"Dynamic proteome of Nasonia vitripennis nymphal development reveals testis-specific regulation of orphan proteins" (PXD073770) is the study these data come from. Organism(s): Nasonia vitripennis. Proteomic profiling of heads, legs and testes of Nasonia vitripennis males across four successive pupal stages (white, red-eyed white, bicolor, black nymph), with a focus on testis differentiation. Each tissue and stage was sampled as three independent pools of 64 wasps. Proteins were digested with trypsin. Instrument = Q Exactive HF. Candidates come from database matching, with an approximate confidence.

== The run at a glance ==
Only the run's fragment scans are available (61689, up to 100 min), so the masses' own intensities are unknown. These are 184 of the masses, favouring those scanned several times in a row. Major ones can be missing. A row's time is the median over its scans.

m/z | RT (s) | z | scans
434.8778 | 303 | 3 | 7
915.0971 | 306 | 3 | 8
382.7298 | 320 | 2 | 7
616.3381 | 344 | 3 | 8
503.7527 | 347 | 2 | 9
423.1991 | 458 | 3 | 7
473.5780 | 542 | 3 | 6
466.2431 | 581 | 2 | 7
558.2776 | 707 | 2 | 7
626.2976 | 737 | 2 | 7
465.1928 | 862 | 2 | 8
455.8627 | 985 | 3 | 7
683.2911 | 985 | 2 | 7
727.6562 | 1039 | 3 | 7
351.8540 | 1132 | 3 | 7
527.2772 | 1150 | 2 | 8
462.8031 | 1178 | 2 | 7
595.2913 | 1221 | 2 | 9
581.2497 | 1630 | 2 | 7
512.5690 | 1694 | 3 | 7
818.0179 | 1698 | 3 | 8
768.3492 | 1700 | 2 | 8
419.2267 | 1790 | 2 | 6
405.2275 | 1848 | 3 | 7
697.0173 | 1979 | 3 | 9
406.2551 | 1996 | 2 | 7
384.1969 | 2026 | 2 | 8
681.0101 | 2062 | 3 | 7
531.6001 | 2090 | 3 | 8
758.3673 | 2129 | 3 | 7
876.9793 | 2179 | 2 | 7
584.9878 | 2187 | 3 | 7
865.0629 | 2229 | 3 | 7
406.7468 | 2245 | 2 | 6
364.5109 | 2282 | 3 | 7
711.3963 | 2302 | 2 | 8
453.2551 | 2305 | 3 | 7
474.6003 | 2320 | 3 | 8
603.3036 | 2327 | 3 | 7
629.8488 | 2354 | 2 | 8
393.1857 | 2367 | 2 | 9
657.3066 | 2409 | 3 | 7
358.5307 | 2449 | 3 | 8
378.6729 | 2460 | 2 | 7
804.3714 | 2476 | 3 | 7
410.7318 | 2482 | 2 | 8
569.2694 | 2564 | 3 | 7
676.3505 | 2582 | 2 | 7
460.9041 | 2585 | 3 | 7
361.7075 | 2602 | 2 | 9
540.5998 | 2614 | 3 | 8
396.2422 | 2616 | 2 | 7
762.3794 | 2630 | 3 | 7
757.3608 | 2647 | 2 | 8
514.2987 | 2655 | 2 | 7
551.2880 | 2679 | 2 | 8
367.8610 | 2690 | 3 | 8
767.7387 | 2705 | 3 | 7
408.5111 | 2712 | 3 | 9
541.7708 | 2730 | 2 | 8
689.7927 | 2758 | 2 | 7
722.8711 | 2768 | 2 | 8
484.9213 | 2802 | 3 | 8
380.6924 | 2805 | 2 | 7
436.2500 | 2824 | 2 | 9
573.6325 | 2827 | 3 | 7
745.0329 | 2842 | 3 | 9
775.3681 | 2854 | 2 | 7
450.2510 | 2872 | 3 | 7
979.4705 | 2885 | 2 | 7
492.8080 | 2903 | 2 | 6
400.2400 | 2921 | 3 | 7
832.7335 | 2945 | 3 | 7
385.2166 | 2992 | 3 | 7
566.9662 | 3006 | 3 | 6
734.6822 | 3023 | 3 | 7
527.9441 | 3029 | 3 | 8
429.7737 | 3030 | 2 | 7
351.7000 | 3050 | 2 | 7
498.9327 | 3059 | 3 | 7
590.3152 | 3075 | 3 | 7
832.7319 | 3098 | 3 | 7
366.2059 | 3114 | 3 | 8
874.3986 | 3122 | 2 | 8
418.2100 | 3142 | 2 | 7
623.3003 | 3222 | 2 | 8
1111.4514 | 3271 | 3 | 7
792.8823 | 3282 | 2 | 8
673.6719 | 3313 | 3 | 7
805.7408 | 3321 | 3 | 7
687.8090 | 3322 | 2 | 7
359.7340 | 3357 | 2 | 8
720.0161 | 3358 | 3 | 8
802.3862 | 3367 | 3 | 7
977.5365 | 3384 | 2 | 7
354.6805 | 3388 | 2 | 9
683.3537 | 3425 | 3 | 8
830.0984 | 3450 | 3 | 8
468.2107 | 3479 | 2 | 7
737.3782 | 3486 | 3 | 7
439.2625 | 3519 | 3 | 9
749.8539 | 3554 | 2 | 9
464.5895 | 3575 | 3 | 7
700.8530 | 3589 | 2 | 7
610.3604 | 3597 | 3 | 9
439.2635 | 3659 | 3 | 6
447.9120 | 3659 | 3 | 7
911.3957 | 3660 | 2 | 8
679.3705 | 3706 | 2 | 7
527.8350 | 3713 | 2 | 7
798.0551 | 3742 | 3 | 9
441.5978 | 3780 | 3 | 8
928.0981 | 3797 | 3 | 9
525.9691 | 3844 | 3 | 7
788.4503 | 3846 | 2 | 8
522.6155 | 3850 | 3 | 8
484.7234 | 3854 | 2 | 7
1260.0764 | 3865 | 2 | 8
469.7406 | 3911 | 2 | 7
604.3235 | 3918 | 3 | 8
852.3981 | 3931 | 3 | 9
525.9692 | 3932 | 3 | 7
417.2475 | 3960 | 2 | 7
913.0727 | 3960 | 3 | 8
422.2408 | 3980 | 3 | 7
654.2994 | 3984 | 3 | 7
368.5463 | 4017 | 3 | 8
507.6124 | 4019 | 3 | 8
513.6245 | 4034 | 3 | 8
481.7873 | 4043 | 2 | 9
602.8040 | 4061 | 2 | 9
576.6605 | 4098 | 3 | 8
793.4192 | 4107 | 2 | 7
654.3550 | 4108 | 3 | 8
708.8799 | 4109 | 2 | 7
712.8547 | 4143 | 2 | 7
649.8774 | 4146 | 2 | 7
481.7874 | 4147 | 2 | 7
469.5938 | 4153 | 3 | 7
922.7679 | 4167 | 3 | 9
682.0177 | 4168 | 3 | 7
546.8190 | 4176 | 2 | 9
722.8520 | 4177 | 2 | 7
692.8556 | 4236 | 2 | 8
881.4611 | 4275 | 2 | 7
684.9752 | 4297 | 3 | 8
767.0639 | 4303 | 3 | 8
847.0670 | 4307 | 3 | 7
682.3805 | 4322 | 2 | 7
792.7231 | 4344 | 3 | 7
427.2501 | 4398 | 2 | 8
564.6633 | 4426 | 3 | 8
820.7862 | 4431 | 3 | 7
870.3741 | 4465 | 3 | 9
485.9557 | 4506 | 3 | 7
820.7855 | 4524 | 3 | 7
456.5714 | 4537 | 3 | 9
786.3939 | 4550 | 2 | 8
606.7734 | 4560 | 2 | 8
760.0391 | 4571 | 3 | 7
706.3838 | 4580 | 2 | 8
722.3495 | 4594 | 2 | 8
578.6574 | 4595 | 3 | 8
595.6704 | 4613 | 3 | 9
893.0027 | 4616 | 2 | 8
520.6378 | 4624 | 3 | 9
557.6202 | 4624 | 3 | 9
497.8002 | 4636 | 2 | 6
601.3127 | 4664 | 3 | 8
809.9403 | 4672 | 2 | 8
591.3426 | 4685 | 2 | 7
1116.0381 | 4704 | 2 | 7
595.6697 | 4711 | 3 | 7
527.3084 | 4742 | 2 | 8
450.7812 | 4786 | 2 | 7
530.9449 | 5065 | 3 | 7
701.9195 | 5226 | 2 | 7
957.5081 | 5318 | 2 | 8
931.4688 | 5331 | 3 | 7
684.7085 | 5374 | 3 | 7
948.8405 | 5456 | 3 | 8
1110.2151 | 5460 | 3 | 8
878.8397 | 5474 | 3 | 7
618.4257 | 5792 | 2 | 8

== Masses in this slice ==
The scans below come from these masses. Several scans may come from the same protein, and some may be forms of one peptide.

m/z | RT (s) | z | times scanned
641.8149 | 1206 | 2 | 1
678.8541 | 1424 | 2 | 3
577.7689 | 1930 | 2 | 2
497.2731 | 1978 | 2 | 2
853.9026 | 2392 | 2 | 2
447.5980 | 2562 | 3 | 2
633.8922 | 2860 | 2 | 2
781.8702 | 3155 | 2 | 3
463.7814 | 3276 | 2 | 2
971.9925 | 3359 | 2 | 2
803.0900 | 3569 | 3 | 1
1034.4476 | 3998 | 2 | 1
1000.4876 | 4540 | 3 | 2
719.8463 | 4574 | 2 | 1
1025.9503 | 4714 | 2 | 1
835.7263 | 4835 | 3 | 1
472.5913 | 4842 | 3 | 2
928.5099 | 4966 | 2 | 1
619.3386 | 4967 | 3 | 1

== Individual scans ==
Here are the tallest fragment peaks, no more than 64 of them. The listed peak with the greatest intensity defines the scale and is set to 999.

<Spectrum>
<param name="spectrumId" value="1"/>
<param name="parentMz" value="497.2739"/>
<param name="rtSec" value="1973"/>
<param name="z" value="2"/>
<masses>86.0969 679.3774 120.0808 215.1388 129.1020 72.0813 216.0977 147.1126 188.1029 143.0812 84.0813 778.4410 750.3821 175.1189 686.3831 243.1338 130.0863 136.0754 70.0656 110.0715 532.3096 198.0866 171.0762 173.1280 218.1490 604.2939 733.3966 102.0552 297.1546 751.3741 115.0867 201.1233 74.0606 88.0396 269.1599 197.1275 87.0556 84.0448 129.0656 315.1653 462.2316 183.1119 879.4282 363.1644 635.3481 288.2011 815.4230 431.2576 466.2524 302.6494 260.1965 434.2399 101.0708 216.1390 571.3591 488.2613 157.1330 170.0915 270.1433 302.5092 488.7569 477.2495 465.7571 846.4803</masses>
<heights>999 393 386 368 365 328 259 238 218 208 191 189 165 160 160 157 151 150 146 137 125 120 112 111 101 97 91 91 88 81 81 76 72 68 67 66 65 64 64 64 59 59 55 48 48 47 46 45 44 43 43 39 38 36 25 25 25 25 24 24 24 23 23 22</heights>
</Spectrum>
Call: NTVFTNVAK
Confidence in the match: 99%
Source protein: Phosphoenolpyruvate carboxykinase [GTP] (100115526, A0A7M7G288)
Ions assigned: y6 679.3774 | imm F 120.0808 | y1-H2O 129.1020 | imm V 72.0813 | b2 216.0977 | y1 147.1126 | a2 188.1029 | imm K-NH3 84.0813 | y7 778.4410 | y1-NH3 130.0863 | y5 532.3096 | b2-H2O 198.0866 | y2 218.1490 | b3-H2O 297.1546 | y2-NH3 201.1233 | imm T 74.0606 | a1 87.0556 | b3 315.1653 | b4 462.2316 | internal-FTN 363.1644 | y4 431.2576 | a4 434.2399 | prec-H2O^2+ 488.2613 | prec-NH3^2+ 488.7569

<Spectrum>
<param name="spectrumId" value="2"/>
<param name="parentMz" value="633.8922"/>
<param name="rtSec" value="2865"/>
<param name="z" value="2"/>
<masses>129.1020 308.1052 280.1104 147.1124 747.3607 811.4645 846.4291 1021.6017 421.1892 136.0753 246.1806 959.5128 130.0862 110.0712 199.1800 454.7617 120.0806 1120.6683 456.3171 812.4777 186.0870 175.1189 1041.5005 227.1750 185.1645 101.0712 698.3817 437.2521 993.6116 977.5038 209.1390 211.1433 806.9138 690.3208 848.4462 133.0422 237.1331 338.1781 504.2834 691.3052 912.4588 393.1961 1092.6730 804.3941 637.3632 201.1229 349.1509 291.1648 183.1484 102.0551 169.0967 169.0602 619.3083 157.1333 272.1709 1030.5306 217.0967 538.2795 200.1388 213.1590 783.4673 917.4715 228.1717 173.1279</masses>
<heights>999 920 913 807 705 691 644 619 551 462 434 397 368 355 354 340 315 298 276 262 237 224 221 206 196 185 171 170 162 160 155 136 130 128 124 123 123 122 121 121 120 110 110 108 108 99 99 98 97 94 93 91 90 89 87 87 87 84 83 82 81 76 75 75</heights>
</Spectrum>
Call: LAREEVLPLVK
Confidence in the match: 99%
Source protein: Short/branched chain specific acyl-CoA dehydrogenase, mitochondrial (A0A7M7G5K5)
Ions assigned: y1-H2O 129.1020 | y1 147.1124 | b7 811.4645 | b9 1021.6017 | y2 246.1806 | y1-NH3 130.0862 | b8^2+ 454.7617 | b10 1120.6683 | y4 456.3171 | b6 698.3817 | a9 993.6116 | a10 1092.6730 | imm E 102.0551 | a2 157.1333 | a7 783.4673 | y2-H2O 228.1717
Likely co-fragmented peptide: C[+57.0215]FIVGADNVGSK [z=2] - y3 291.1648 | b2 308.1052 | b3 421.1892 | y8 747.3607 | y9 846.4291 | y10 959.5128

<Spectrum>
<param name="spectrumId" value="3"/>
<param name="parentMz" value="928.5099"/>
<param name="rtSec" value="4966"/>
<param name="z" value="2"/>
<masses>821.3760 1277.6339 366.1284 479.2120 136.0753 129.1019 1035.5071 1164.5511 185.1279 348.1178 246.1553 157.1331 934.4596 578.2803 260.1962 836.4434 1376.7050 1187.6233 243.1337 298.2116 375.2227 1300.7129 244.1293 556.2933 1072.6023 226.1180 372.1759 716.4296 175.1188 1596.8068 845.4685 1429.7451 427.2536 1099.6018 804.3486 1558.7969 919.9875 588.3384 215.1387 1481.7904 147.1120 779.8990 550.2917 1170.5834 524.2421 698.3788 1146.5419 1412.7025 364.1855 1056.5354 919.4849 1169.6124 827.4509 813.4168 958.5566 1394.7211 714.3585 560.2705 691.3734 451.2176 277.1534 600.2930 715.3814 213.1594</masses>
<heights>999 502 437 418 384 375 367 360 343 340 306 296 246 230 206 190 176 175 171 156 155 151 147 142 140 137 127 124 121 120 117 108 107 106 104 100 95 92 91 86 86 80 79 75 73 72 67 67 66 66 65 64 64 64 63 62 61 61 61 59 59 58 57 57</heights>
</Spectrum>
Call: AILEELDNLEKNVDKL
Confidence in the match: 90%
Source protein: Phosphoenolpyruvate carboxykinase [GTP] (100115526, A0A7M7G288)
Ions assigned: b2 185.1279 | a2 157.1331 | y2 260.1962 | y14^2+ 836.4434 | y10 1187.6233 | b3 298.2116 | y3 375.2227 | y11 1300.7129 | b5 556.2933 | y9 1072.6023 | internal-LEE 372.1759 | y6 716.4296 | b14 1596.8068 | y7 845.4685 | y12 1429.7451 | b4 427.2536 | y13 1558.7969 | prec-NH3^2+ 919.9875 | y5 588.3384 | b13 1481.7904 | y13^2+ 779.8990 | y10-NH3 1170.5834 | y12-NH3 1412.7025 | prec-H2O^2+ 919.4849 | y10-H2O 1169.6124 | y7-H2O 827.4509 | y8 958.5566 | y12^2+ 715.3814

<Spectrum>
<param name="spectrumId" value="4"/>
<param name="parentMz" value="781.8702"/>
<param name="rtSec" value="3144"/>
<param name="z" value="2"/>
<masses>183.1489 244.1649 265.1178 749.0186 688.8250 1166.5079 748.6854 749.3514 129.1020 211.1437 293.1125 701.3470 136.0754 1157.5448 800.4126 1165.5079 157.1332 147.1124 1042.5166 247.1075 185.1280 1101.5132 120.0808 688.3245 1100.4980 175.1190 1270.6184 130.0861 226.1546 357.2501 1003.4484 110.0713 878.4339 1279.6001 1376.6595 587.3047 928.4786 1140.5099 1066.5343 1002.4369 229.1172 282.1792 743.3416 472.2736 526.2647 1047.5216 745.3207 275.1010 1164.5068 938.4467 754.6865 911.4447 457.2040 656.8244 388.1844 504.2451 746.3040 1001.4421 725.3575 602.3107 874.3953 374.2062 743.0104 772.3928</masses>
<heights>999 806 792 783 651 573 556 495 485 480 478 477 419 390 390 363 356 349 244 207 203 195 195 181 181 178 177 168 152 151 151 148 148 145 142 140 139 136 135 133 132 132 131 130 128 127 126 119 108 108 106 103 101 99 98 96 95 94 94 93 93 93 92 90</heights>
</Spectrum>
Call: EYLDNQVNDDLPK
Confidence in the match: 99%
Source protein: Phosphoenolpyruvate carboxykinase [GTP] (100115526, A0A7M7G288)
Ions assigned: y2 244.1649 | a2 265.1178 | y1-H2O 129.1020 | b2 293.1125 | y6 701.3470 | imm Y 136.0754 | y10 1157.5448 | y7 800.4126 | y1 147.1124 | y9 1042.5166 | y11 1270.6184 | y1-NH3 130.0861 | y2-H2O 226.1546 | y3 357.2501 | y5 587.3047 | y8 928.4786 | y10-NH3 1140.5099 | y4 472.2736 | b6-H2O 745.3207 | b2-H2O 275.1010 | y8-NH3 911.4447 | internal-DNQV 457.2040 | b3-H2O 388.1844 | b6-NH3 746.3040

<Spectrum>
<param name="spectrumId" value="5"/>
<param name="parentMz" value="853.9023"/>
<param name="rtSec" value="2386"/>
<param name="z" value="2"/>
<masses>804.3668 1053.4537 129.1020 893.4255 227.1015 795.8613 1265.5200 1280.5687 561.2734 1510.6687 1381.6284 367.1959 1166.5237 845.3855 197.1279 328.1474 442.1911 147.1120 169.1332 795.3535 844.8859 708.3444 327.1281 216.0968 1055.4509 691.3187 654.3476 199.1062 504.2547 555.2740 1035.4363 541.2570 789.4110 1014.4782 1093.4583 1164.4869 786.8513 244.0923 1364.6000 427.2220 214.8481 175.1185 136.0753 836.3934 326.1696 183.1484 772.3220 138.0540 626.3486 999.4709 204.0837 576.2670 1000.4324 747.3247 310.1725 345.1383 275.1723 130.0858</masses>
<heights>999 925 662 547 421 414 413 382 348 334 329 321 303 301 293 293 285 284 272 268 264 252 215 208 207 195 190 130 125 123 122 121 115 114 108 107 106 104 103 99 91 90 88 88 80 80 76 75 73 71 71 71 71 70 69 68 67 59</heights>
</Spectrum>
Call: VPETNIC[+57.0215]GQFGHGYK
Confidence in the match: 99%
Source protein: Short/branched chain specific acyl-CoA dehydrogenase, mitochondrial (A0A7M7G5K5)
Ions assigned: y14^2+ 804.3668 | y9 1053.4537 | y1-H2O 129.1020 | y8 893.4255 | internal-PE 227.1015 | y14-NH3^2+ 795.8613 | y11 1280.5687 | y5 561.2734 | y13 1510.6687 | y12 1381.6284 | y3 367.1959 | y10 1166.5237 | prec-NH3^2+ 845.3855 | b2 197.1279 | internal-PET 328.1474 | internal-PETN 442.1911 | y1 147.1120 | a2 169.1332 | y14-H2O^2+ 795.3535 | prec-H2O^2+ 844.8859 | y6 708.3444 | internal-ETN-H2O 327.1281 | internal-TN 216.0968 | y12^2+ 691.3187 | b6 654.3476 | internal-PE-CO 199.1062 | y4 504.2547 | internal-PETNI 555.2740 | b5 541.2570 | y12-NH3 1364.6000 | b4 427.2220 | imm Y 136.0753 | y7 836.3934 | b3 326.1696 | b14-NH3^2+ 772.3220 | a6 626.3486 | y13-NH3^2+ 747.3247 | y2 310.1725 | internal-ETN 345.1383 | y1-NH3 130.0858

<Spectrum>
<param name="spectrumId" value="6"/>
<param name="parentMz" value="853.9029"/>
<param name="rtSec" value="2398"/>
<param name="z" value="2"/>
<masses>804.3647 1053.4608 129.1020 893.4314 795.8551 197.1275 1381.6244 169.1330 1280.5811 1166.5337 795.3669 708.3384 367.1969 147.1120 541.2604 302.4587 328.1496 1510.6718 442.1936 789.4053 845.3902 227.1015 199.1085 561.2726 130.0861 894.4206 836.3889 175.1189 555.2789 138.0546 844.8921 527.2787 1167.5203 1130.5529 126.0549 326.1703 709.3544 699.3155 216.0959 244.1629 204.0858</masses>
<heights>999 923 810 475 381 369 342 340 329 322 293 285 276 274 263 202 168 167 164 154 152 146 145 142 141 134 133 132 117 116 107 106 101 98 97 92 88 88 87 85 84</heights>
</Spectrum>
Same precursor as scan 5 and at about the same time. The peaks in common include scan 5's y6, y8, y9, y10, y11, y12, y13 and y14^2+.
Call: VPETNIC[+57.0215]GQFGHGYK
Confidence in the match: 99%
Source protein: Short/branched chain specific acyl-CoA dehydrogenase, mitochondrial (A0A7M7G5K5)
Ions assigned: y14^2+ 804.3647 | y9 1053.4608 | y1-H2O 129.1020 | y8 893.4314 | y14-NH3^2+ 795.8551 | b2 197.1275 | y12 1381.6244 | a2 169.1330 | y11 1280.5811 | y10 1166.5337 | y14-H2O^2+ 795.3669 | y6 708.3384 | y3 367.1969 | y1 147.1120 | b5 541.2604 | internal-PET 328.1496 | y13 1510.6718 | internal-PETN 442.1936 | prec-NH3^2+ 845.3902 | internal-PE 227.1015 | internal-PE-CO 199.1085 | y5 561.2726 | y1-NH3 130.0861 | internal-PETNI 555.2789 | prec-H2O^2+ 844.8921 | b3 326.1703 | b13^2+ 699.3155 | internal-TN 216.0959

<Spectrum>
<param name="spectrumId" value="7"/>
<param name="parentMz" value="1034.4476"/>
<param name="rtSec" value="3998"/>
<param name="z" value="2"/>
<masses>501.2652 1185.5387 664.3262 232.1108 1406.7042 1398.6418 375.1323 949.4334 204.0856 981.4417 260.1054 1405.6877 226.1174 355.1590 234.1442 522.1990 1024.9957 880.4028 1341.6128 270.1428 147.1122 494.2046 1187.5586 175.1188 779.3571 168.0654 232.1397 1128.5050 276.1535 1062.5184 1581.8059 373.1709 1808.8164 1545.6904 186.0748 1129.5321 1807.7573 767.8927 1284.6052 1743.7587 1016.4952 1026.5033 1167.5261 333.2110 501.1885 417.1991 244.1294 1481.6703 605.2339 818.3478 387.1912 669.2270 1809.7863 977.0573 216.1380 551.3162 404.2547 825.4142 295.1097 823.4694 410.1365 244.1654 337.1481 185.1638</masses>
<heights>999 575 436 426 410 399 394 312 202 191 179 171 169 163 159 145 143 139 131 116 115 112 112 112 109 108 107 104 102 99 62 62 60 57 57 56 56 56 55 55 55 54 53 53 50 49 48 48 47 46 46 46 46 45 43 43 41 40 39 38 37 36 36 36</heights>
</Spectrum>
Call: C[+57.0215]VDFM[+15.9949]GGVGFTTDYPQEK as its M+1 isotope
Confidence in the match: 99%
Source protein: Short/branched chain specific acyl-CoA dehydrogenase, mitochondrial (A0A7M7G5K5)
Ions assigned: y4 501.2652 | y10 1185.5387 | y5 664.3262 | a2 232.1108 | y13 1398.6418 | b3 375.1323 | y8 981.4417 | b2 260.1054 | internal-PQ 226.1174 | internal-PQE 355.1590 | b4 522.1990 | y7 880.4028 | y12 1341.6128 | y1 147.1122 | a4 494.2046 | y6 779.3571 | y9 1128.5050 | y2 276.1535 | y14 1545.6904 | y16 1807.7573 | y11 1284.6052 | y10-H2O 1167.5261 | b5-CH4SO 605.2339 | b8-CH4SO 818.3478 | y3-NH3 387.1912 | b5 669.2270 | internal-FM[+15.9949] 295.1097 | internal-DFM[+15.9949] 410.1365 | internal-PQE-H2O 337.1481

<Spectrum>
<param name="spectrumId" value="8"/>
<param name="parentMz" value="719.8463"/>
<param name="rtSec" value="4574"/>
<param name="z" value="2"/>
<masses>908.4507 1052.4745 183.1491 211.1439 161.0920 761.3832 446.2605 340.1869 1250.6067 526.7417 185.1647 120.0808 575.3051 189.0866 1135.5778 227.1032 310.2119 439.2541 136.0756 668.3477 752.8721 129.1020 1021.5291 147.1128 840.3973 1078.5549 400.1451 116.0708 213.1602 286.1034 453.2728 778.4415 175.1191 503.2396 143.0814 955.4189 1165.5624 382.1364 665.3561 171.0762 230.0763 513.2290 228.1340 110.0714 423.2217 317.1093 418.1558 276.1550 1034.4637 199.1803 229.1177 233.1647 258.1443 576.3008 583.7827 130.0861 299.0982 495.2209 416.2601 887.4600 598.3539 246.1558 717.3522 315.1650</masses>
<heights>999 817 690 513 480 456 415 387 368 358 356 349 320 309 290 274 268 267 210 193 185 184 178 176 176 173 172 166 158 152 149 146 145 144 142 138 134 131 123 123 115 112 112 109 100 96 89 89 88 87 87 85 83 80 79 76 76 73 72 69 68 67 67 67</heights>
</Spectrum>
Call: TSDGGIFWEGLEK
Confidence in the match: 99%
Source protein: Phosphoenolpyruvate carboxykinase [GTP] (100115526, A0A7M7G288)
Ions assigned: y7 908.4507 | a2 161.0920 | y6 761.3832 | y4 446.2605 | y11 1250.6067 | imm F 120.0808 | y5 575.3051 | b2 189.0866 | y10 1135.5778 | y1-H2O 129.1020 | y8 1021.5291 | y1 147.1128 | y9 1078.5549 | b5-H2O 400.1451 | b3-H2O 286.1034 | b2-H2O 171.0762 | internal-DGG 230.0763 | b6-H2O 513.2290 | internal-GGI 228.1340 | internal-SDGG 317.1093 | b5 418.1558 | y2 276.1550 | y2-H2O 258.1443 | y1-NH3 130.0861
Likely co-fragmented peptide: IVPIVEPEILPDGDHDLQR [z=3] - y1 175.1191 | b2 213.1602 | b3 310.2119 | y3 416.2601 | y5 668.3477 | y7 840.3973 | y8 955.4189 | y9 1052.4745 | y10 1165.5624

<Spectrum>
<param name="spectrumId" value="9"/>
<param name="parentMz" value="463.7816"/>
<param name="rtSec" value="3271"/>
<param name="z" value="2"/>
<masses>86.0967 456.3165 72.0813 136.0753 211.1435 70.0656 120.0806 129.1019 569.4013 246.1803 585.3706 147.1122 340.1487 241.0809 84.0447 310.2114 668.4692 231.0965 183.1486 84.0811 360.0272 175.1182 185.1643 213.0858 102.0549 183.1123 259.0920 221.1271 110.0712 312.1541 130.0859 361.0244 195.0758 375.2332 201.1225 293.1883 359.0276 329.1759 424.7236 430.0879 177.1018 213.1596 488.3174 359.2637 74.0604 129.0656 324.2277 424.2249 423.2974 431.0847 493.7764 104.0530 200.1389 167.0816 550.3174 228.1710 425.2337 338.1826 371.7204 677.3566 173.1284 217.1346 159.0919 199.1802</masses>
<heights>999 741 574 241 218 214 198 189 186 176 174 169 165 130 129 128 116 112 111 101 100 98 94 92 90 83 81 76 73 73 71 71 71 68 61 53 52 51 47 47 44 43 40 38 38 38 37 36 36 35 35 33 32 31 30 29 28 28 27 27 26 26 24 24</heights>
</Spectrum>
Relative to scan 2, the neutral mass is about 340.22 Da lighter. Shared peaks include that scan's y1, y2 and y4.
Call: EEVLPLVK
Confidence in the match: 99%
Source protein: Short/branched chain specific acyl-CoA dehydrogenase, mitochondrial (A0A7M7G5K5)
Ions assigned: imm L/I 86.0967 | y4 456.3165 | imm V 72.0813 | internal-LP 211.1435 | imm P 70.0656 | y1-H2O 129.1019 | y5 569.4013 | y2 246.1803 | y1 147.1122 | b3-H2O 340.1487 | b2-H2O 241.0809 | imm E-H2O 84.0447 | internal-VLP 310.2114 | y6 668.4692 | a2 231.0965 | internal-LP-CO 183.1486 | imm K-NH3 84.0811 | internal-VL-CO 185.1643 | a1 102.0549 | b2 259.0920 | y1-NH3 130.0859 | internal-VL 213.1596 | y3 359.2637 | internal-LPL 324.2277 | internal-VLPL 423.2974 | y2-H2O 228.1710

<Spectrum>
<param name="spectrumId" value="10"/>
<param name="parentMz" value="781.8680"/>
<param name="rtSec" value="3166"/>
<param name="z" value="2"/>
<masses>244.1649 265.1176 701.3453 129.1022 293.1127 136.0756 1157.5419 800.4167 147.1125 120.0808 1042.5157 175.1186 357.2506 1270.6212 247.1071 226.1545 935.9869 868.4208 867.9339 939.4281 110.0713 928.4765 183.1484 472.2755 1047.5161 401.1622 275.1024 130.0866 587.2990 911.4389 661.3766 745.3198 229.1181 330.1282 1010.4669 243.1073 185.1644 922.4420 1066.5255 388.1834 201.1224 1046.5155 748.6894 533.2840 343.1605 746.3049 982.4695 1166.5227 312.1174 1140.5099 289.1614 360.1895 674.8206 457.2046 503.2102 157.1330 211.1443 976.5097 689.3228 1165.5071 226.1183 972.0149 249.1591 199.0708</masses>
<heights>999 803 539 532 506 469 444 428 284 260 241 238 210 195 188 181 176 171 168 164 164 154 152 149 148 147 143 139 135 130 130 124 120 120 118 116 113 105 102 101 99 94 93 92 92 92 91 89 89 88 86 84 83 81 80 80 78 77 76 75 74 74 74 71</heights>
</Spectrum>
Same precursor as scan 4 and at about the same time. The peaks in common include that scan's y4, y5, y6, y7, y8, y9, y10 and y11.
Call: EYLDNQVNDDLPK
Confidence in the match: 99%
Source protein: Phosphoenolpyruvate carboxykinase [GTP] (100115526, A0A7M7G288)
Ions assigned: y2 244.1649 | a2 265.1176 | y6 701.3453 | y1-H2O 129.1022 | b2 293.1127 | imm Y 136.0756 | y10 1157.5419 | y7 800.4167 | y1 147.1125 | y9 1042.5157 | y3 357.2506 | y11 1270.6212 | y2-H2O 226.1545 | y8 928.4765 | internal-LP-CO 183.1484 | y4 472.2755 | b2-H2O 275.1024 | y1-NH3 130.0866 | y5 587.2990 | y8-NH3 911.4389 | b6-H2O 745.3198 | internal-LD 229.1181 | internal-NQ 243.1073 | b3-H2O 388.1834 | internal-LD-CO 201.1224 | internal-LDN 343.1605 | b6-NH3 746.3049 | y10-NH3 1140.5099 | internal-DNQV 457.2046 | b4-H2O 503.2102 | internal-LP 211.1443

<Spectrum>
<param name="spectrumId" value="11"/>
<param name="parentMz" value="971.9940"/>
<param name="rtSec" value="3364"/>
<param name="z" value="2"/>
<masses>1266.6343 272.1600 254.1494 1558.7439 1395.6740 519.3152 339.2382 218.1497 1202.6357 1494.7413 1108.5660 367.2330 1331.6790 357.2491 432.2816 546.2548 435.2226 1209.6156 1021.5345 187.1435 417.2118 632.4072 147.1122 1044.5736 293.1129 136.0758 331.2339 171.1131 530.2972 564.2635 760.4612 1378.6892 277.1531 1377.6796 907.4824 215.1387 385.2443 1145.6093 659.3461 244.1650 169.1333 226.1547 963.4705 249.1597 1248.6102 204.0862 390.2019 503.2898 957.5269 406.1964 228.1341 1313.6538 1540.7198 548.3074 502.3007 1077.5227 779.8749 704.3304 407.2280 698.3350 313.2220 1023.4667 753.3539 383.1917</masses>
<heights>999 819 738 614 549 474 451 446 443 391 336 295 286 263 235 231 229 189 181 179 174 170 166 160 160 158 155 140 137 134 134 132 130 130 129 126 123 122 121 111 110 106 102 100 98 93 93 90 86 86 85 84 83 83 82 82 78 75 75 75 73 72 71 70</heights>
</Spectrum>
Call: IGTIYEGTSNM[+15.9949]QLSTIAK
Confidence in the match: 99%
Source protein: Short/branched chain specific acyl-CoA dehydrogenase, mitochondrial (A0A7M7G5K5)
Ions assigned: y12 1266.6343 | b3 272.1600 | b3-H2O 254.1494 | y14 1558.7439 | y13 1395.6740 | y5 519.3152 | y2 218.1497 | y12-CH4SO 1202.6357 | y14-CH4SO 1494.7413 | y10 1108.5660 | b4-H2O 367.2330 | y13-CH4SO 1331.6790 | a4 357.2491 | y4 432.2816 | internal-GTIY 435.2226 | y11 1209.6156 | y9 1021.5345 | internal-TI-CO 187.1435 | y1 147.1122 | y10-CH4SO 1044.5736 | internal-YE 293.1129 | imm Y 136.0758 | y3 331.2339 | b2 171.1131 | b5-H2O 530.2972 | y7 760.4612 | y13-H2O isotope 1378.6892 | internal-IY 277.1531 | y13-H2O 1377.6796 | y8 907.4824 | internal-TI 215.1387 | b4 385.2443 | y11-CH4SO 1145.6093 | b6-H2O 659.3461 | a3 244.1650 | prec-NH3^2+ 963.4705 | internal-IY-CO 249.1597 | internal-IYE 406.1964 | y14-H2O 1540.7198 | b5 548.3074 | y14^2+ 779.8749 | y3-H2O 313.2220

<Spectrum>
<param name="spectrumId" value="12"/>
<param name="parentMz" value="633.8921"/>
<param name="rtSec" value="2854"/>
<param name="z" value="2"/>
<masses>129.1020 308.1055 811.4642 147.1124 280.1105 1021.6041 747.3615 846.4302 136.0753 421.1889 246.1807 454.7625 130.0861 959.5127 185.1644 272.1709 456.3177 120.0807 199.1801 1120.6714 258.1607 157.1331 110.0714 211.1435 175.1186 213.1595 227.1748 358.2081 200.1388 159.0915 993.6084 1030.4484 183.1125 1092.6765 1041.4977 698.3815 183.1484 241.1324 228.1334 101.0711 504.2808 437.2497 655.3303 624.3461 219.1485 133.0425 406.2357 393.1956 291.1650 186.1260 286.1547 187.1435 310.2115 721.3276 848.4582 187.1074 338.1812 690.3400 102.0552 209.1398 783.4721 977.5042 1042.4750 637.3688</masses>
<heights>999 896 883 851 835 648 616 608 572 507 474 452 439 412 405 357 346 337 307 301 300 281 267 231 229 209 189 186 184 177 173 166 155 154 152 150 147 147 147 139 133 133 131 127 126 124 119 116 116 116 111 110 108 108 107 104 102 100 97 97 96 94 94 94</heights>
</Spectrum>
The same precursor as scan 2 and at about the same time. Recurring here: scan 2's b6, b7, b8^2+, b9, b10, y1, y2 and y4.
Call: LAREEVLPLVK
Confidence in the match: 99%
Source protein: Short/branched chain specific acyl-CoA dehydrogenase, mitochondrial (A0A7M7G5K5)
Ions assigned: y1-H2O 129.1020 | b7 811.4642 | y1 147.1124 | b9 1021.6041 | y2 246.1807 | b8^2+ 454.7625 | y1-NH3 130.0861 | y4 456.3177 | b10 1120.6714 | a2 157.1331 | a9 993.6084 | a10 1092.6765 | b6 698.3815 | b7^2+ 406.2357 | internal-VLP 310.2115 | imm E 102.0552 | a7 783.4721
Likely co-fragmented peptide: C[+57.0215]FIVGADNVGSK [z=2] - y3 291.1650 | b2 308.1055 | b3 421.1889 | y7 690.3400 | y8 747.3615 | y9 846.4302 | y10 959.5127

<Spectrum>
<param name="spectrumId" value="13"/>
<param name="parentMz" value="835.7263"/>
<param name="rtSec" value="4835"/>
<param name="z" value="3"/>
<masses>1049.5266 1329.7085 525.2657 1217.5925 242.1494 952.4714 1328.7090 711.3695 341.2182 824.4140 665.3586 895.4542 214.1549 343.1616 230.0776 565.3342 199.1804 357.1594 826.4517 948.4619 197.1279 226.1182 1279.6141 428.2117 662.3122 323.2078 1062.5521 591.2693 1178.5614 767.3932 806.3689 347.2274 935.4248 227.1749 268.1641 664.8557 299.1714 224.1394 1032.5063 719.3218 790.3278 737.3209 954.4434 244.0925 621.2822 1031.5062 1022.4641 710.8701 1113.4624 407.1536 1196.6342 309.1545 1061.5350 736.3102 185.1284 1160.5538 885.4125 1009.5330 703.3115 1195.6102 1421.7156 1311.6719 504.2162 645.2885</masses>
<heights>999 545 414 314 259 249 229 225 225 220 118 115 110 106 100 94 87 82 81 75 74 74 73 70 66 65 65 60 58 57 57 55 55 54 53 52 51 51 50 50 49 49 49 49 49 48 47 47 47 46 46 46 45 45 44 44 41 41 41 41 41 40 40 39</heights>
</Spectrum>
Call: LANEYAGSFC[+57.0215]LTEPGAGSDAFSLK
Confidence in the match: 99%
Source protein: Short/branched chain specific acyl-CoA dehydrogenase, mitochondrial (A0A7M7G5K5)
Ions assigned: y11 1049.5266 | y11^2+ 525.2657 | y10 952.4714 | y8 824.4140 | y9 895.4542 | y5 565.3342 | internal-PGA 226.1182 | y13 1279.6141 | b4 428.2117 | b6 662.3122 | b5 591.2693 | y12 1178.5614 | y7 767.3932 | b8 806.3689 | y3 347.2274 | b9-H2O 935.4248 | b3 299.1714 | y11-NH3 1032.5063 | internal-NE 244.0925 | y11-H2O 1031.5062 | b10 1113.4624 | internal-NEY 407.1536 | b2 185.1284 | y12-H2O 1160.5538 | y17-NH3^2+ 885.4125 | b6-NH3 645.2885

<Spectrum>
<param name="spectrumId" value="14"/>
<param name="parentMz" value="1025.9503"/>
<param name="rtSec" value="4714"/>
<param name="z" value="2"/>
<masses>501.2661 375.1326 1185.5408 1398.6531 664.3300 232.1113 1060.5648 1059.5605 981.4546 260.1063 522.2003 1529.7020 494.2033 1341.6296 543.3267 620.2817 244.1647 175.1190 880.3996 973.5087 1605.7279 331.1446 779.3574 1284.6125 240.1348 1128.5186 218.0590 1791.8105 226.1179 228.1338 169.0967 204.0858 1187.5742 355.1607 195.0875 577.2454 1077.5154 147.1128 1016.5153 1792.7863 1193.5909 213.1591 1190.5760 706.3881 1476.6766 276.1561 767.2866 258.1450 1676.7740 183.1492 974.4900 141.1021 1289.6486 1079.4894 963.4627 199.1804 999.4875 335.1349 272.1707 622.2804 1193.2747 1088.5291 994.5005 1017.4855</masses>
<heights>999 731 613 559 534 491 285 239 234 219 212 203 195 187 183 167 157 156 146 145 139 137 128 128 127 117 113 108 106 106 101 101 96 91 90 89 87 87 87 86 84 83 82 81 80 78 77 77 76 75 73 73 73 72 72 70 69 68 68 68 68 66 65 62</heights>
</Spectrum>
Call: C[+57.0215]VDFMGGVGFTTDYPQEK
Confidence in the match: 99%
Source protein: Short/branched chain specific acyl-CoA dehydrogenase, mitochondrial (A0A7M7G5K5)
Ions assigned: y4 501.2661 | b3 375.1326 | y10 1185.5408 | y13 1398.6531 | y5 664.3300 | a2 232.1113 | y8 981.4546 | b2 260.1063 | b4 522.2003 | y14 1529.7020 | a4 494.2033 | y12 1341.6296 | y7 880.3996 | y6 779.3574 | y11 1284.6125 | y9 1128.5186 | internal-PQ 226.1179 | internal-PQE 355.1607 | y1 147.1128 | y2 276.1561 | b7 767.2866 | y2-H2O 258.1450 | y15 1676.7740

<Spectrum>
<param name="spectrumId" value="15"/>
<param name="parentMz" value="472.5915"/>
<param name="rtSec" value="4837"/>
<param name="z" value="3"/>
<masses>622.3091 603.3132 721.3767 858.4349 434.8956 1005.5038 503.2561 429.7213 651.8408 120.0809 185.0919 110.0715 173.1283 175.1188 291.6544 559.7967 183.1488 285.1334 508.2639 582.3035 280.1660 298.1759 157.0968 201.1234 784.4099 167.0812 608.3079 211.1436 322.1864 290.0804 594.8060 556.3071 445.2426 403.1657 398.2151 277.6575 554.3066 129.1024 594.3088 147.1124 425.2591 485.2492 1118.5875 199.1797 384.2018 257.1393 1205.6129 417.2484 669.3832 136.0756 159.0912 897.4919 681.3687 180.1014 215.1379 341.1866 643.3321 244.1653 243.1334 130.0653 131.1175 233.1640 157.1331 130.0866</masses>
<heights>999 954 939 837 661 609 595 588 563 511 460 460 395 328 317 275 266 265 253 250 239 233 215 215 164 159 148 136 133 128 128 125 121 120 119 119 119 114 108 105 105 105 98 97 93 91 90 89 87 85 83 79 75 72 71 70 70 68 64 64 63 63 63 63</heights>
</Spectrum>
Call: LPSIFHVNWFR
Confidence in the match: 99%
Source protein: Phosphoenolpyruvate carboxykinase [GTP] (100115526, A0A7M7G288)
Ions assigned: y4 622.3091 | y9^2+ 603.3132 | y5 721.3767 | y6 858.4349 | y10^3+ 434.8956 | y7 1005.5038 | y7^2+ 503.2561 | y6^2+ 429.7213 | y10^2+ 651.8408 | imm F 120.0809 | internal-PS 185.0919 | imm H 110.0715 | internal-SI-CO 173.1283 | y1 175.1188 | y8^2+ 559.7967 | a2 183.1488 | internal-FH 285.1334 | y3 508.2639 | internal-PSIFH 582.3035 | b3-H2O 280.1660 | b3 298.1759 | internal-PS-CO 157.0968 | internal-SI 201.1234 | internal-PS-H2O 167.0812 | b2 211.1436 | y2 322.1864 | y9-NH3^2+ 594.8060 | internal-PSIF 445.2426 | internal-IFH 398.2151 | y9-H2O^2+ 594.3088 | internal-SIFH 485.2492 | y8 1118.5875 | internal-FHV 384.2018 | internal-FH-CO 257.1393 | y9 1205.6129 | imm W 159.0912 | internal-PSIFHV 681.3687 | y10-NH3^2+ 643.3321
Likely co-fragmented peptide: IC[+57.0215]ELLDLMHIR [z=3] - b3 403.1657 | y3 425.2591 | y5 669.3832 | y6 784.4099 | y7 897.4919

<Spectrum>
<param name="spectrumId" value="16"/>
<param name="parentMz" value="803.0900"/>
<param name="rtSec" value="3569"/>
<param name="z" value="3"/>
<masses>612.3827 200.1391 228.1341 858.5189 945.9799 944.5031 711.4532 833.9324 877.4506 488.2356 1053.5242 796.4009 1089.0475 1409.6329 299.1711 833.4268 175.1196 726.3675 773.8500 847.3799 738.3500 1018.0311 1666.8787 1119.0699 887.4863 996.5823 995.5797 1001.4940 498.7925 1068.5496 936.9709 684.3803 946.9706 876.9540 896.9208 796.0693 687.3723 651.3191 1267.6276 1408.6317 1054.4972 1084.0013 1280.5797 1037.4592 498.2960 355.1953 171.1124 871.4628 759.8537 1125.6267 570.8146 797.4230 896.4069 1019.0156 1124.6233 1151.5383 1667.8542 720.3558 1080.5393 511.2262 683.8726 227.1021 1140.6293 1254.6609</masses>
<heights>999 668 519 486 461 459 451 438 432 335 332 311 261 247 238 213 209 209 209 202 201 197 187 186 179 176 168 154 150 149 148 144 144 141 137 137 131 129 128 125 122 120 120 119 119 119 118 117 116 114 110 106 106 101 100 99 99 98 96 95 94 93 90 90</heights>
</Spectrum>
Call: GITTFFVERDTPGVTVAKPEDK
Confidence in the match: 90%
Source protein: Short/branched chain specific acyl-CoA dehydrogenase, mitochondrial (A0A7M7G5K5)
Ions assigned: y17^2+ 944.5031 | b8-H2O 877.4506 | y4 488.2356 | y18^2+ 1018.0311 | y20^2+ 1119.0699 | y8 887.4863 | y19^2+ 1068.5496 | y6 687.3723 | b11 1267.6276 | b4-H2O 355.1953 | b2 171.1124 | y11^2+ 570.8146 | prec-NH3^3+ 797.4230 | y11 1140.6293
Likely co-fragmented peptide: NIASQHSPSDLEEHFVPLVQR [z=3] - y1 175.1196 | b2 228.1341 | b3 299.1711 | y5 612.3827 | b6 651.3191 | y6 711.4532 | b7 738.3500 | y7 858.5189 | y8 995.5797 | b10 1037.4592 | y9 1124.6233 | b13 1408.6317

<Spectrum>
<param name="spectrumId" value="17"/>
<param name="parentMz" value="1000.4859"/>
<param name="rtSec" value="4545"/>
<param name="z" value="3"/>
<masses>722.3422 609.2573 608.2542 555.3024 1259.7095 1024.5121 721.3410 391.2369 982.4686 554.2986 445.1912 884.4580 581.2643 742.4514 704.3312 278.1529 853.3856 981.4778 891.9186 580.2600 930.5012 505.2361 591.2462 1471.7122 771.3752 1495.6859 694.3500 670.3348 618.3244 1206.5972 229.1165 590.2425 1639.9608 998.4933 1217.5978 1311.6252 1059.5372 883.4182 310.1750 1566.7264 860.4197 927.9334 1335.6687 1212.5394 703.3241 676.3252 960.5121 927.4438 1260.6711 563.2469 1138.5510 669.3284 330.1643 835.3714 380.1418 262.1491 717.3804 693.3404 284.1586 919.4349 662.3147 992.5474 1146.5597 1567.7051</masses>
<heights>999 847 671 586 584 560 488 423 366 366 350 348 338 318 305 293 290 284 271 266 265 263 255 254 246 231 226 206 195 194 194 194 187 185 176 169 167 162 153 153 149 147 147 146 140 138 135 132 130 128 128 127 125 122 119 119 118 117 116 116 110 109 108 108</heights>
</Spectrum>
Call: AINPENGFFGVAPGTSNSTNPNAM[+15.9949]ATIYK
Confidence in the match: 60%
Source protein: Phosphoenolpyruvate carboxykinase [GTP] (100115526, A0A7M7G288), if the peptide is right
Ions assigned: y9 1024.5121 | y17^2+ 891.9186 | b12 1217.5978 | y17-NH3^2+ 883.4182 | y2 310.1750 | y9-CH4SO 960.5121 | y8 927.4438 | y10 1138.5510 | b11 1146.5597

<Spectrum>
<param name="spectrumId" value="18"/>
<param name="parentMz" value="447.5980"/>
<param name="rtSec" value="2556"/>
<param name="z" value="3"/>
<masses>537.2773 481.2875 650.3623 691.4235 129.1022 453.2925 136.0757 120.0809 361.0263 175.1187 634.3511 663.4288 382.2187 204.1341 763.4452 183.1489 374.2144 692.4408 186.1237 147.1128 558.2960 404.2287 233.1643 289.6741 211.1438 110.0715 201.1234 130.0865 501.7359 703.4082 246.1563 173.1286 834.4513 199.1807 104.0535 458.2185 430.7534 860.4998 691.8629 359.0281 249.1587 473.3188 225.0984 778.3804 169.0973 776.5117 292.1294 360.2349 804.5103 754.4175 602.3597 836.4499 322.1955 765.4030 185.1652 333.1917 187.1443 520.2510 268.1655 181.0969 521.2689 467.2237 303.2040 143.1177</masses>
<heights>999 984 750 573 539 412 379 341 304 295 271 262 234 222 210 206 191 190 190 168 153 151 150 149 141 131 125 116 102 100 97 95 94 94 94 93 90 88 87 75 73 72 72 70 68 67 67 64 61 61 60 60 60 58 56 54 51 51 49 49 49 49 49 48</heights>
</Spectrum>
Call: RPAGVPLIYQAR
Confidence in the match: 99%
Source protein: Phosphoenolpyruvate carboxykinase [GTP] (100115526, A0A7M7G288)
Ions assigned: y4 537.2773 | b5 481.2875 | y5 650.3623 | b7 691.4235 | a5 453.2925 | imm Y 136.0757 | y1 175.1187 | a7 663.4288 | b4 382.2187 | y6 763.4452 | internal-PL-CO 183.1489 | y3 374.2144 | b6^2+ 289.6741 | internal-PL 211.1438 | y2 246.1563 | y7^2+ 430.7534 | y7 860.4998 | internal-PA 169.0973 | a8 776.5117 | internal-YQ 292.1294 | b8 804.5103 | y4-NH3 520.2510

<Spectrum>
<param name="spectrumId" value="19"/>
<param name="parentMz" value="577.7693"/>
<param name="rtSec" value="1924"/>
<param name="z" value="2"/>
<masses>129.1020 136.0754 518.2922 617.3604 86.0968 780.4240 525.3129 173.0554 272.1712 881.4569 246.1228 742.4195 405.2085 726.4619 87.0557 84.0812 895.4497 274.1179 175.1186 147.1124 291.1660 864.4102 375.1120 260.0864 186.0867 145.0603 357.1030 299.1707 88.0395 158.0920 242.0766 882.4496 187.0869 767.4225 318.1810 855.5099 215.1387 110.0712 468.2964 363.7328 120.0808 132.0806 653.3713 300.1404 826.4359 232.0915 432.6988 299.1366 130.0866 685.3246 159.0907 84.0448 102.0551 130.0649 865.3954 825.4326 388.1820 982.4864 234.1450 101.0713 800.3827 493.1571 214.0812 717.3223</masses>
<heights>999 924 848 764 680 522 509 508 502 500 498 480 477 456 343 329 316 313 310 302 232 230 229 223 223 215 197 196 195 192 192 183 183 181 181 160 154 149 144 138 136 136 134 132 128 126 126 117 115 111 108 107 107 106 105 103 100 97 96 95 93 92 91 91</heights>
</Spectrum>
Call: DGSDYVINGSK
Confidence in the match: 99%
Source protein: Short/branched chain specific acyl-CoA dehydrogenase, mitochondrial (A0A7M7G5K5)
Ions assigned: y1-H2O 129.1020 | imm Y 136.0754 | y5 518.2922 | y6 617.3604 | imm L/I 86.0968 | y7 780.4240 | b2 173.0554 | y4 405.2085 | imm N 87.0557 | imm K-NH3 84.0812 | y8 895.4497 | y1 147.1124 | y3 291.1660 | b4 375.1120 | b3 260.0864 | a2 145.0603 | b4-H2O 357.1030 | a1 88.0395 | b3-H2O 242.0766 | a3 232.0915 | y1-NH3 130.0866 | y4-NH3 388.1820 | y9 982.4864 | y2 234.1450

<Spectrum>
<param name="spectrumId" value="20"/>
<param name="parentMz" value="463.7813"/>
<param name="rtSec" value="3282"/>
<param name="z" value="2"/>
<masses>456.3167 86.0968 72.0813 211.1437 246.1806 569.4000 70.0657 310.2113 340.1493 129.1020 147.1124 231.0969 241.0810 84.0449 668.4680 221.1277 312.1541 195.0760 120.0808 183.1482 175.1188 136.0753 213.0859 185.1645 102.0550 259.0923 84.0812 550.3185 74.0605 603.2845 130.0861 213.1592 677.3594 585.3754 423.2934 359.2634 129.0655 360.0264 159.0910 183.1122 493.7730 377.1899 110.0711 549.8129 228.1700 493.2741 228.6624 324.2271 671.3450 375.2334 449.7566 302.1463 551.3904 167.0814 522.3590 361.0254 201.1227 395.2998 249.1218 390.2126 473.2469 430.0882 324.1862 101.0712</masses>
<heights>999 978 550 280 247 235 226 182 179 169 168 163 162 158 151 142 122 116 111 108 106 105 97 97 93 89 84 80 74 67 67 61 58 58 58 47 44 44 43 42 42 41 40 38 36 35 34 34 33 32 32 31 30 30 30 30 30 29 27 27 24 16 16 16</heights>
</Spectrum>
Same precursor as scan 9 and at about the same time. Shared peaks include that scan's b2, y1, y2, y3, y4, y5 and y6.
Call: EEVLPLVK
Confidence in the match: 99%
Source protein: Short/branched chain specific acyl-CoA dehydrogenase, mitochondrial (A0A7M7G5K5)
Ions assigned: y4 456.3167 | imm L/I 86.0968 | imm V 72.0813 | internal-LP 211.1437 | y2 246.1806 | y5 569.4000 | imm P 70.0657 | internal-VLP 310.2113 | b3-H2O 340.1493 | y1-H2O 129.1020 | y1 147.1124 | a2 231.0969 | b2-H2O 241.0810 | imm E-H2O 84.0449 | y6 668.4680 | internal-LP-CO 183.1482 | internal-VL-CO 185.1645 | a1 102.0550 | b2 259.0923 | imm K-NH3 84.0812 | y1-NH3 130.0861 | internal-VL 213.1592 | internal-VLPL 423.2934 | y3 359.2634 | y2-H2O 228.1700 | y4^2+ 228.6624 | internal-LPL 324.2271

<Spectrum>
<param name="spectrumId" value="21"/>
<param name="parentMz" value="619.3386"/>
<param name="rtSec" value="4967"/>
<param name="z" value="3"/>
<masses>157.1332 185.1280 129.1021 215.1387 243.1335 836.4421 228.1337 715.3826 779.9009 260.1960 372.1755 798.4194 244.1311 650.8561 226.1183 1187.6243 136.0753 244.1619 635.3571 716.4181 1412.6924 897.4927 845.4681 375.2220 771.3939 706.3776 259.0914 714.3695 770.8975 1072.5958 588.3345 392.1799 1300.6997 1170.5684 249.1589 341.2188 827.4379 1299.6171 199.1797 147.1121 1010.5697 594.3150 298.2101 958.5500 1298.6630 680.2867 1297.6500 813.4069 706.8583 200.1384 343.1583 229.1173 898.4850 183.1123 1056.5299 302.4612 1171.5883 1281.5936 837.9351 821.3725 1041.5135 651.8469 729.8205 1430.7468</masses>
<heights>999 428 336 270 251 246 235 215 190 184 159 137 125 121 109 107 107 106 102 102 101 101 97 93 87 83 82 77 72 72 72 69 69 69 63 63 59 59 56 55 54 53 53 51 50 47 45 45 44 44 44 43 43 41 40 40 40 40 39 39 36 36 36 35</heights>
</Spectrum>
The same neutral mass as scan 3, at another charge and at about the same time. Shared peaks include that scan's y7, y8, y9, y10, y11, y12^2+, y13^2+ and y14^2+.
Call: AILEELDNLEKNVDKL
Confidence in the match: 99%
Source protein: Phosphoenolpyruvate carboxykinase [GTP] (100115526, A0A7M7G288)
Ions assigned: a2 157.1332 | b2 185.1280 | internal-LE-CO 215.1387 | internal-LE 243.1335 | y14^2+ 836.4421 | internal-NL 228.1337 | y12^2+ 715.3826 | y13^2+ 779.9009 | y2 260.1960 | internal-LEE 372.1755 | y11^2+ 650.8561 | y10 1187.6243 | y7 845.4681 | y3 375.2220 | y13-NH3^2+ 771.3939 | y12-H2O^2+ 706.3776 | internal-EE 259.0914 | y13-H2O^2+ 770.8975 | y9 1072.5958 | y5 588.3345 | y11 1300.6997 | y14-H2O^2+ 827.4379 | y10^2+ 594.3150 | b3 298.2101 | y8 958.5500 | y12-NH3^2+ 706.8583 | internal-NL-CO 200.1384 | internal-LDN 343.1583 | internal-LD 229.1173

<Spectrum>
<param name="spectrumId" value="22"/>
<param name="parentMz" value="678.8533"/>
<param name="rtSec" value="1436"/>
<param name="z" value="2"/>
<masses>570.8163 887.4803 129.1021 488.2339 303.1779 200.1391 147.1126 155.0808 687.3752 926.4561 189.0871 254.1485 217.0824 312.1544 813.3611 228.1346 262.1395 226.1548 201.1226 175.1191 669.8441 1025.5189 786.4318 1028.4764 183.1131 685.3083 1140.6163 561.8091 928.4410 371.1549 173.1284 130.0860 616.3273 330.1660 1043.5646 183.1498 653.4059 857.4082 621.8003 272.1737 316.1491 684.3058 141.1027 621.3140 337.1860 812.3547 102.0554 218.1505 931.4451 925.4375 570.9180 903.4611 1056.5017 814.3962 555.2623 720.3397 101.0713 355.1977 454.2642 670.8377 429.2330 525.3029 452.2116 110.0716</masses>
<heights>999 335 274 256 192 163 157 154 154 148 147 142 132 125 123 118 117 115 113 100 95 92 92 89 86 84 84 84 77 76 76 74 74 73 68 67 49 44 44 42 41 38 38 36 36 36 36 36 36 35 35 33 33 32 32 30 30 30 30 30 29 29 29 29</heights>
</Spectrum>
Relative to scan 16, the neutral mass is about 1050.56 Da lighter. The peaks in common include that scan's y4, y8, y11 and y11^2+.
Call: DTPGVTVAKPEDK
Confidence in the match: 99%
Source protein: Short/branched chain specific acyl-CoA dehydrogenase, mitochondrial (A0A7M7G5K5)
Ions assigned: y11^2+ 570.8163 | y8 887.4803 | y1-H2O 129.1021 | y4 488.2339 | internal-AK 200.1391 | y1 147.1126 | internal-PG 155.0808 | a2 189.0871 | internal-PGV 254.1485 | b2 217.0824 | y2 262.1395 | internal-KP 226.1548 | prec-H2O^2+ 669.8441 | y7 786.4318 | y11 1140.6163 | y11-H2O^2+ 561.8091 | b4 371.1549 | y1-NH3 130.0860 | y5 616.3273 | y10 1043.5646 | internal-KPE-H2O 337.1860 | imm E 102.0554 | internal-KPE 355.1977 | internal-PGVTV 454.2642 | internal-PGVTVA 525.3029 | b5-H2O 452.2116
Likely co-fragmented peptide: LSEVLQEHDQR [z=2] - y1 175.1191 | b2 201.1226 | y2 303.1779 | b3 330.1660 | b4 429.2330 | y4 555.2623 | y5 684.3058

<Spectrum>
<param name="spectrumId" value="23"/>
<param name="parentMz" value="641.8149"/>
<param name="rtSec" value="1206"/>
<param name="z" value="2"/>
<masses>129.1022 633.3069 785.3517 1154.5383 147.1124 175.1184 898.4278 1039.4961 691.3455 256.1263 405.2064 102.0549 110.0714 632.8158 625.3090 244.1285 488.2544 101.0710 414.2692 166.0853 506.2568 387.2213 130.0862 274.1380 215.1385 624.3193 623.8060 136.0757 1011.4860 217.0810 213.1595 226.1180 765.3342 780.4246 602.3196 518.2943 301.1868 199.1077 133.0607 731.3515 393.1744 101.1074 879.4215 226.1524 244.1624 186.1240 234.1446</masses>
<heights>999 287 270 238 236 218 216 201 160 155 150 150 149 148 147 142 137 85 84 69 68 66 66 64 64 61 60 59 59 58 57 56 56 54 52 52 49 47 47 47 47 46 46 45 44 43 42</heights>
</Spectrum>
Compared with scan 19, this peptide measures about 128.09 Da heavier. Shared peaks include that scan's y1, y2, y4, y5 and y7.
Call: KDGSDYVINGSK
Confidence in the match: 99%
Source protein: Short/branched chain specific acyl-CoA dehydrogenase, mitochondrial (A0A7M7G5K5)
Ions assigned: y1-H2O 129.1022 | prec-NH3^2+ 633.3069 | y11 1154.5383 | y1 147.1124 | y10 1039.4961 | y4 405.2064 | prec-H2O^2+ 632.8158 | b2 244.1285 | y1-NH3 130.0862 | y3-NH3 274.1380 | imm Y 136.0757 | b2-H2O 226.1180 | b7 765.3342 | y7 780.4246 | y5 518.2943 | a1 101.1074 | y2 234.1446

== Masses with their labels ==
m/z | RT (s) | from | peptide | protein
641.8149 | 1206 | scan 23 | KDGSDYVINGSK | Short/branched chain specific acyl-CoA dehydrogenase, mitochondrial (A0A7M7G5K5)
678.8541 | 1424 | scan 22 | DTPGVTVAKPEDK | Short/branched chain specific acyl-CoA dehydrogenase, mitochondrial (A0A7M7G5K5)
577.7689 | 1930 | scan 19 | DGSDYVINGSK | Short/branched chain specific acyl-CoA dehydrogenase, mitochondrial (A0A7M7G5K5)
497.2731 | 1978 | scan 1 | NTVFTNVAK | Phosphoenolpyruvate carboxykinase [GTP] (A0A7M7G288)
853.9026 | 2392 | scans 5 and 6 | VPETNIC[+57.0215]GQFGHGYK | Short/branched chain specific acyl-CoA dehydrogenase, mitochondrial (A0A7M7G5K5)
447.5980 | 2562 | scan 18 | RPAGVPLIYQAR | Phosphoenolpyruvate carboxykinase [GTP] (A0A7M7G288)
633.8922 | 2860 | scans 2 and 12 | LAREEVLPLVK | Short/branched chain specific acyl-CoA dehydrogenase, mitochondrial (A0A7M7G5K5)
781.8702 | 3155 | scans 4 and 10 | EYLDNQVNDDLPK | Phosphoenolpyruvate carboxykinase [GTP] (A0A7M7G288)
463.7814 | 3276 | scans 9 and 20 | EEVLPLVK | Short/branched chain specific acyl-CoA dehydrogenase, mitochondrial (A0A7M7G5K5)
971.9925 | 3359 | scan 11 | IGTIYEGTSNM[+15.9949]QLSTIAK | Short/branched chain specific acyl-CoA dehydrogenase, mitochondrial (A0A7M7G5K5)
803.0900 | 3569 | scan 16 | GITTFFVERDTPGVTVAKPEDK | Short/branched chain specific acyl-CoA dehydrogenase, mitochondrial (A0A7M7G5K5)
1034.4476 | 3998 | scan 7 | C[+57.0215]VDFM[+15.9949]GGVGFTTDYPQEK as its M+1 isotope | Short/branched chain specific acyl-CoA dehydrogenase, mitochondrial (A0A7M7G5K5)
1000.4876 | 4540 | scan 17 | AINPENGFFGVAPGTSNSTNPNAM[+15.9949]ATIYK (uncertain) | Phosphoenolpyruvate carboxykinase [GTP] (A0A7M7G288), if the peptide is right
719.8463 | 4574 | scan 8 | TSDGGIFWEGLEK | Phosphoenolpyruvate carboxykinase [GTP] (A0A7M7G288)
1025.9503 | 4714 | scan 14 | C[+57.0215]VDFMGGVGFTTDYPQEK | Short/branched chain specific acyl-CoA dehydrogenase, mitochondrial (A0A7M7G5K5)
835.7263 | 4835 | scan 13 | LANEYAGSFC[+57.0215]LTEPGAGSDAFSLK | Short/branched chain specific acyl-CoA dehydrogenase, mitochondrial (A0A7M7G5K5)
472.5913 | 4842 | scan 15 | LPSIFHVNWFR | Phosphoenolpyruvate carboxykinase [GTP] (A0A7M7G288)
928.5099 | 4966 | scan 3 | AILEELDNLEKNVDKL | Phosphoenolpyruvate carboxykinase [GTP] (A0A7M7G288)
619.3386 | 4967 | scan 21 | AILEELDNLEKNVDKL | Phosphoenolpyruvate carboxykinase [GTP] (A0A7M7G288)

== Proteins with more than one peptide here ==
- Scans 1, 3, 4, 8, 10, 15, 18 and 21: 6 peptides of Phosphoenolpyruvate carboxykinase [GTP] (100115526, A0A7M7G288). These scans cover residues 458-479, 541-552, 612-622 and 698-726 of its 726 residues. Scan 17 may belong here too.
- Scans 2, 5, 6, 7, 9, 11, 12, 13, 14, 16, 19, 20, 22 and 23: 10 peptides of Short/branched chain specific acyl-CoA dehydrogenase, mitochondrial (A0A7M7G5K5). These scans cover residues 54-64, 149-172, 177-188, 214-235, 253-267, 368-385 and 392-409 of its 416 residues.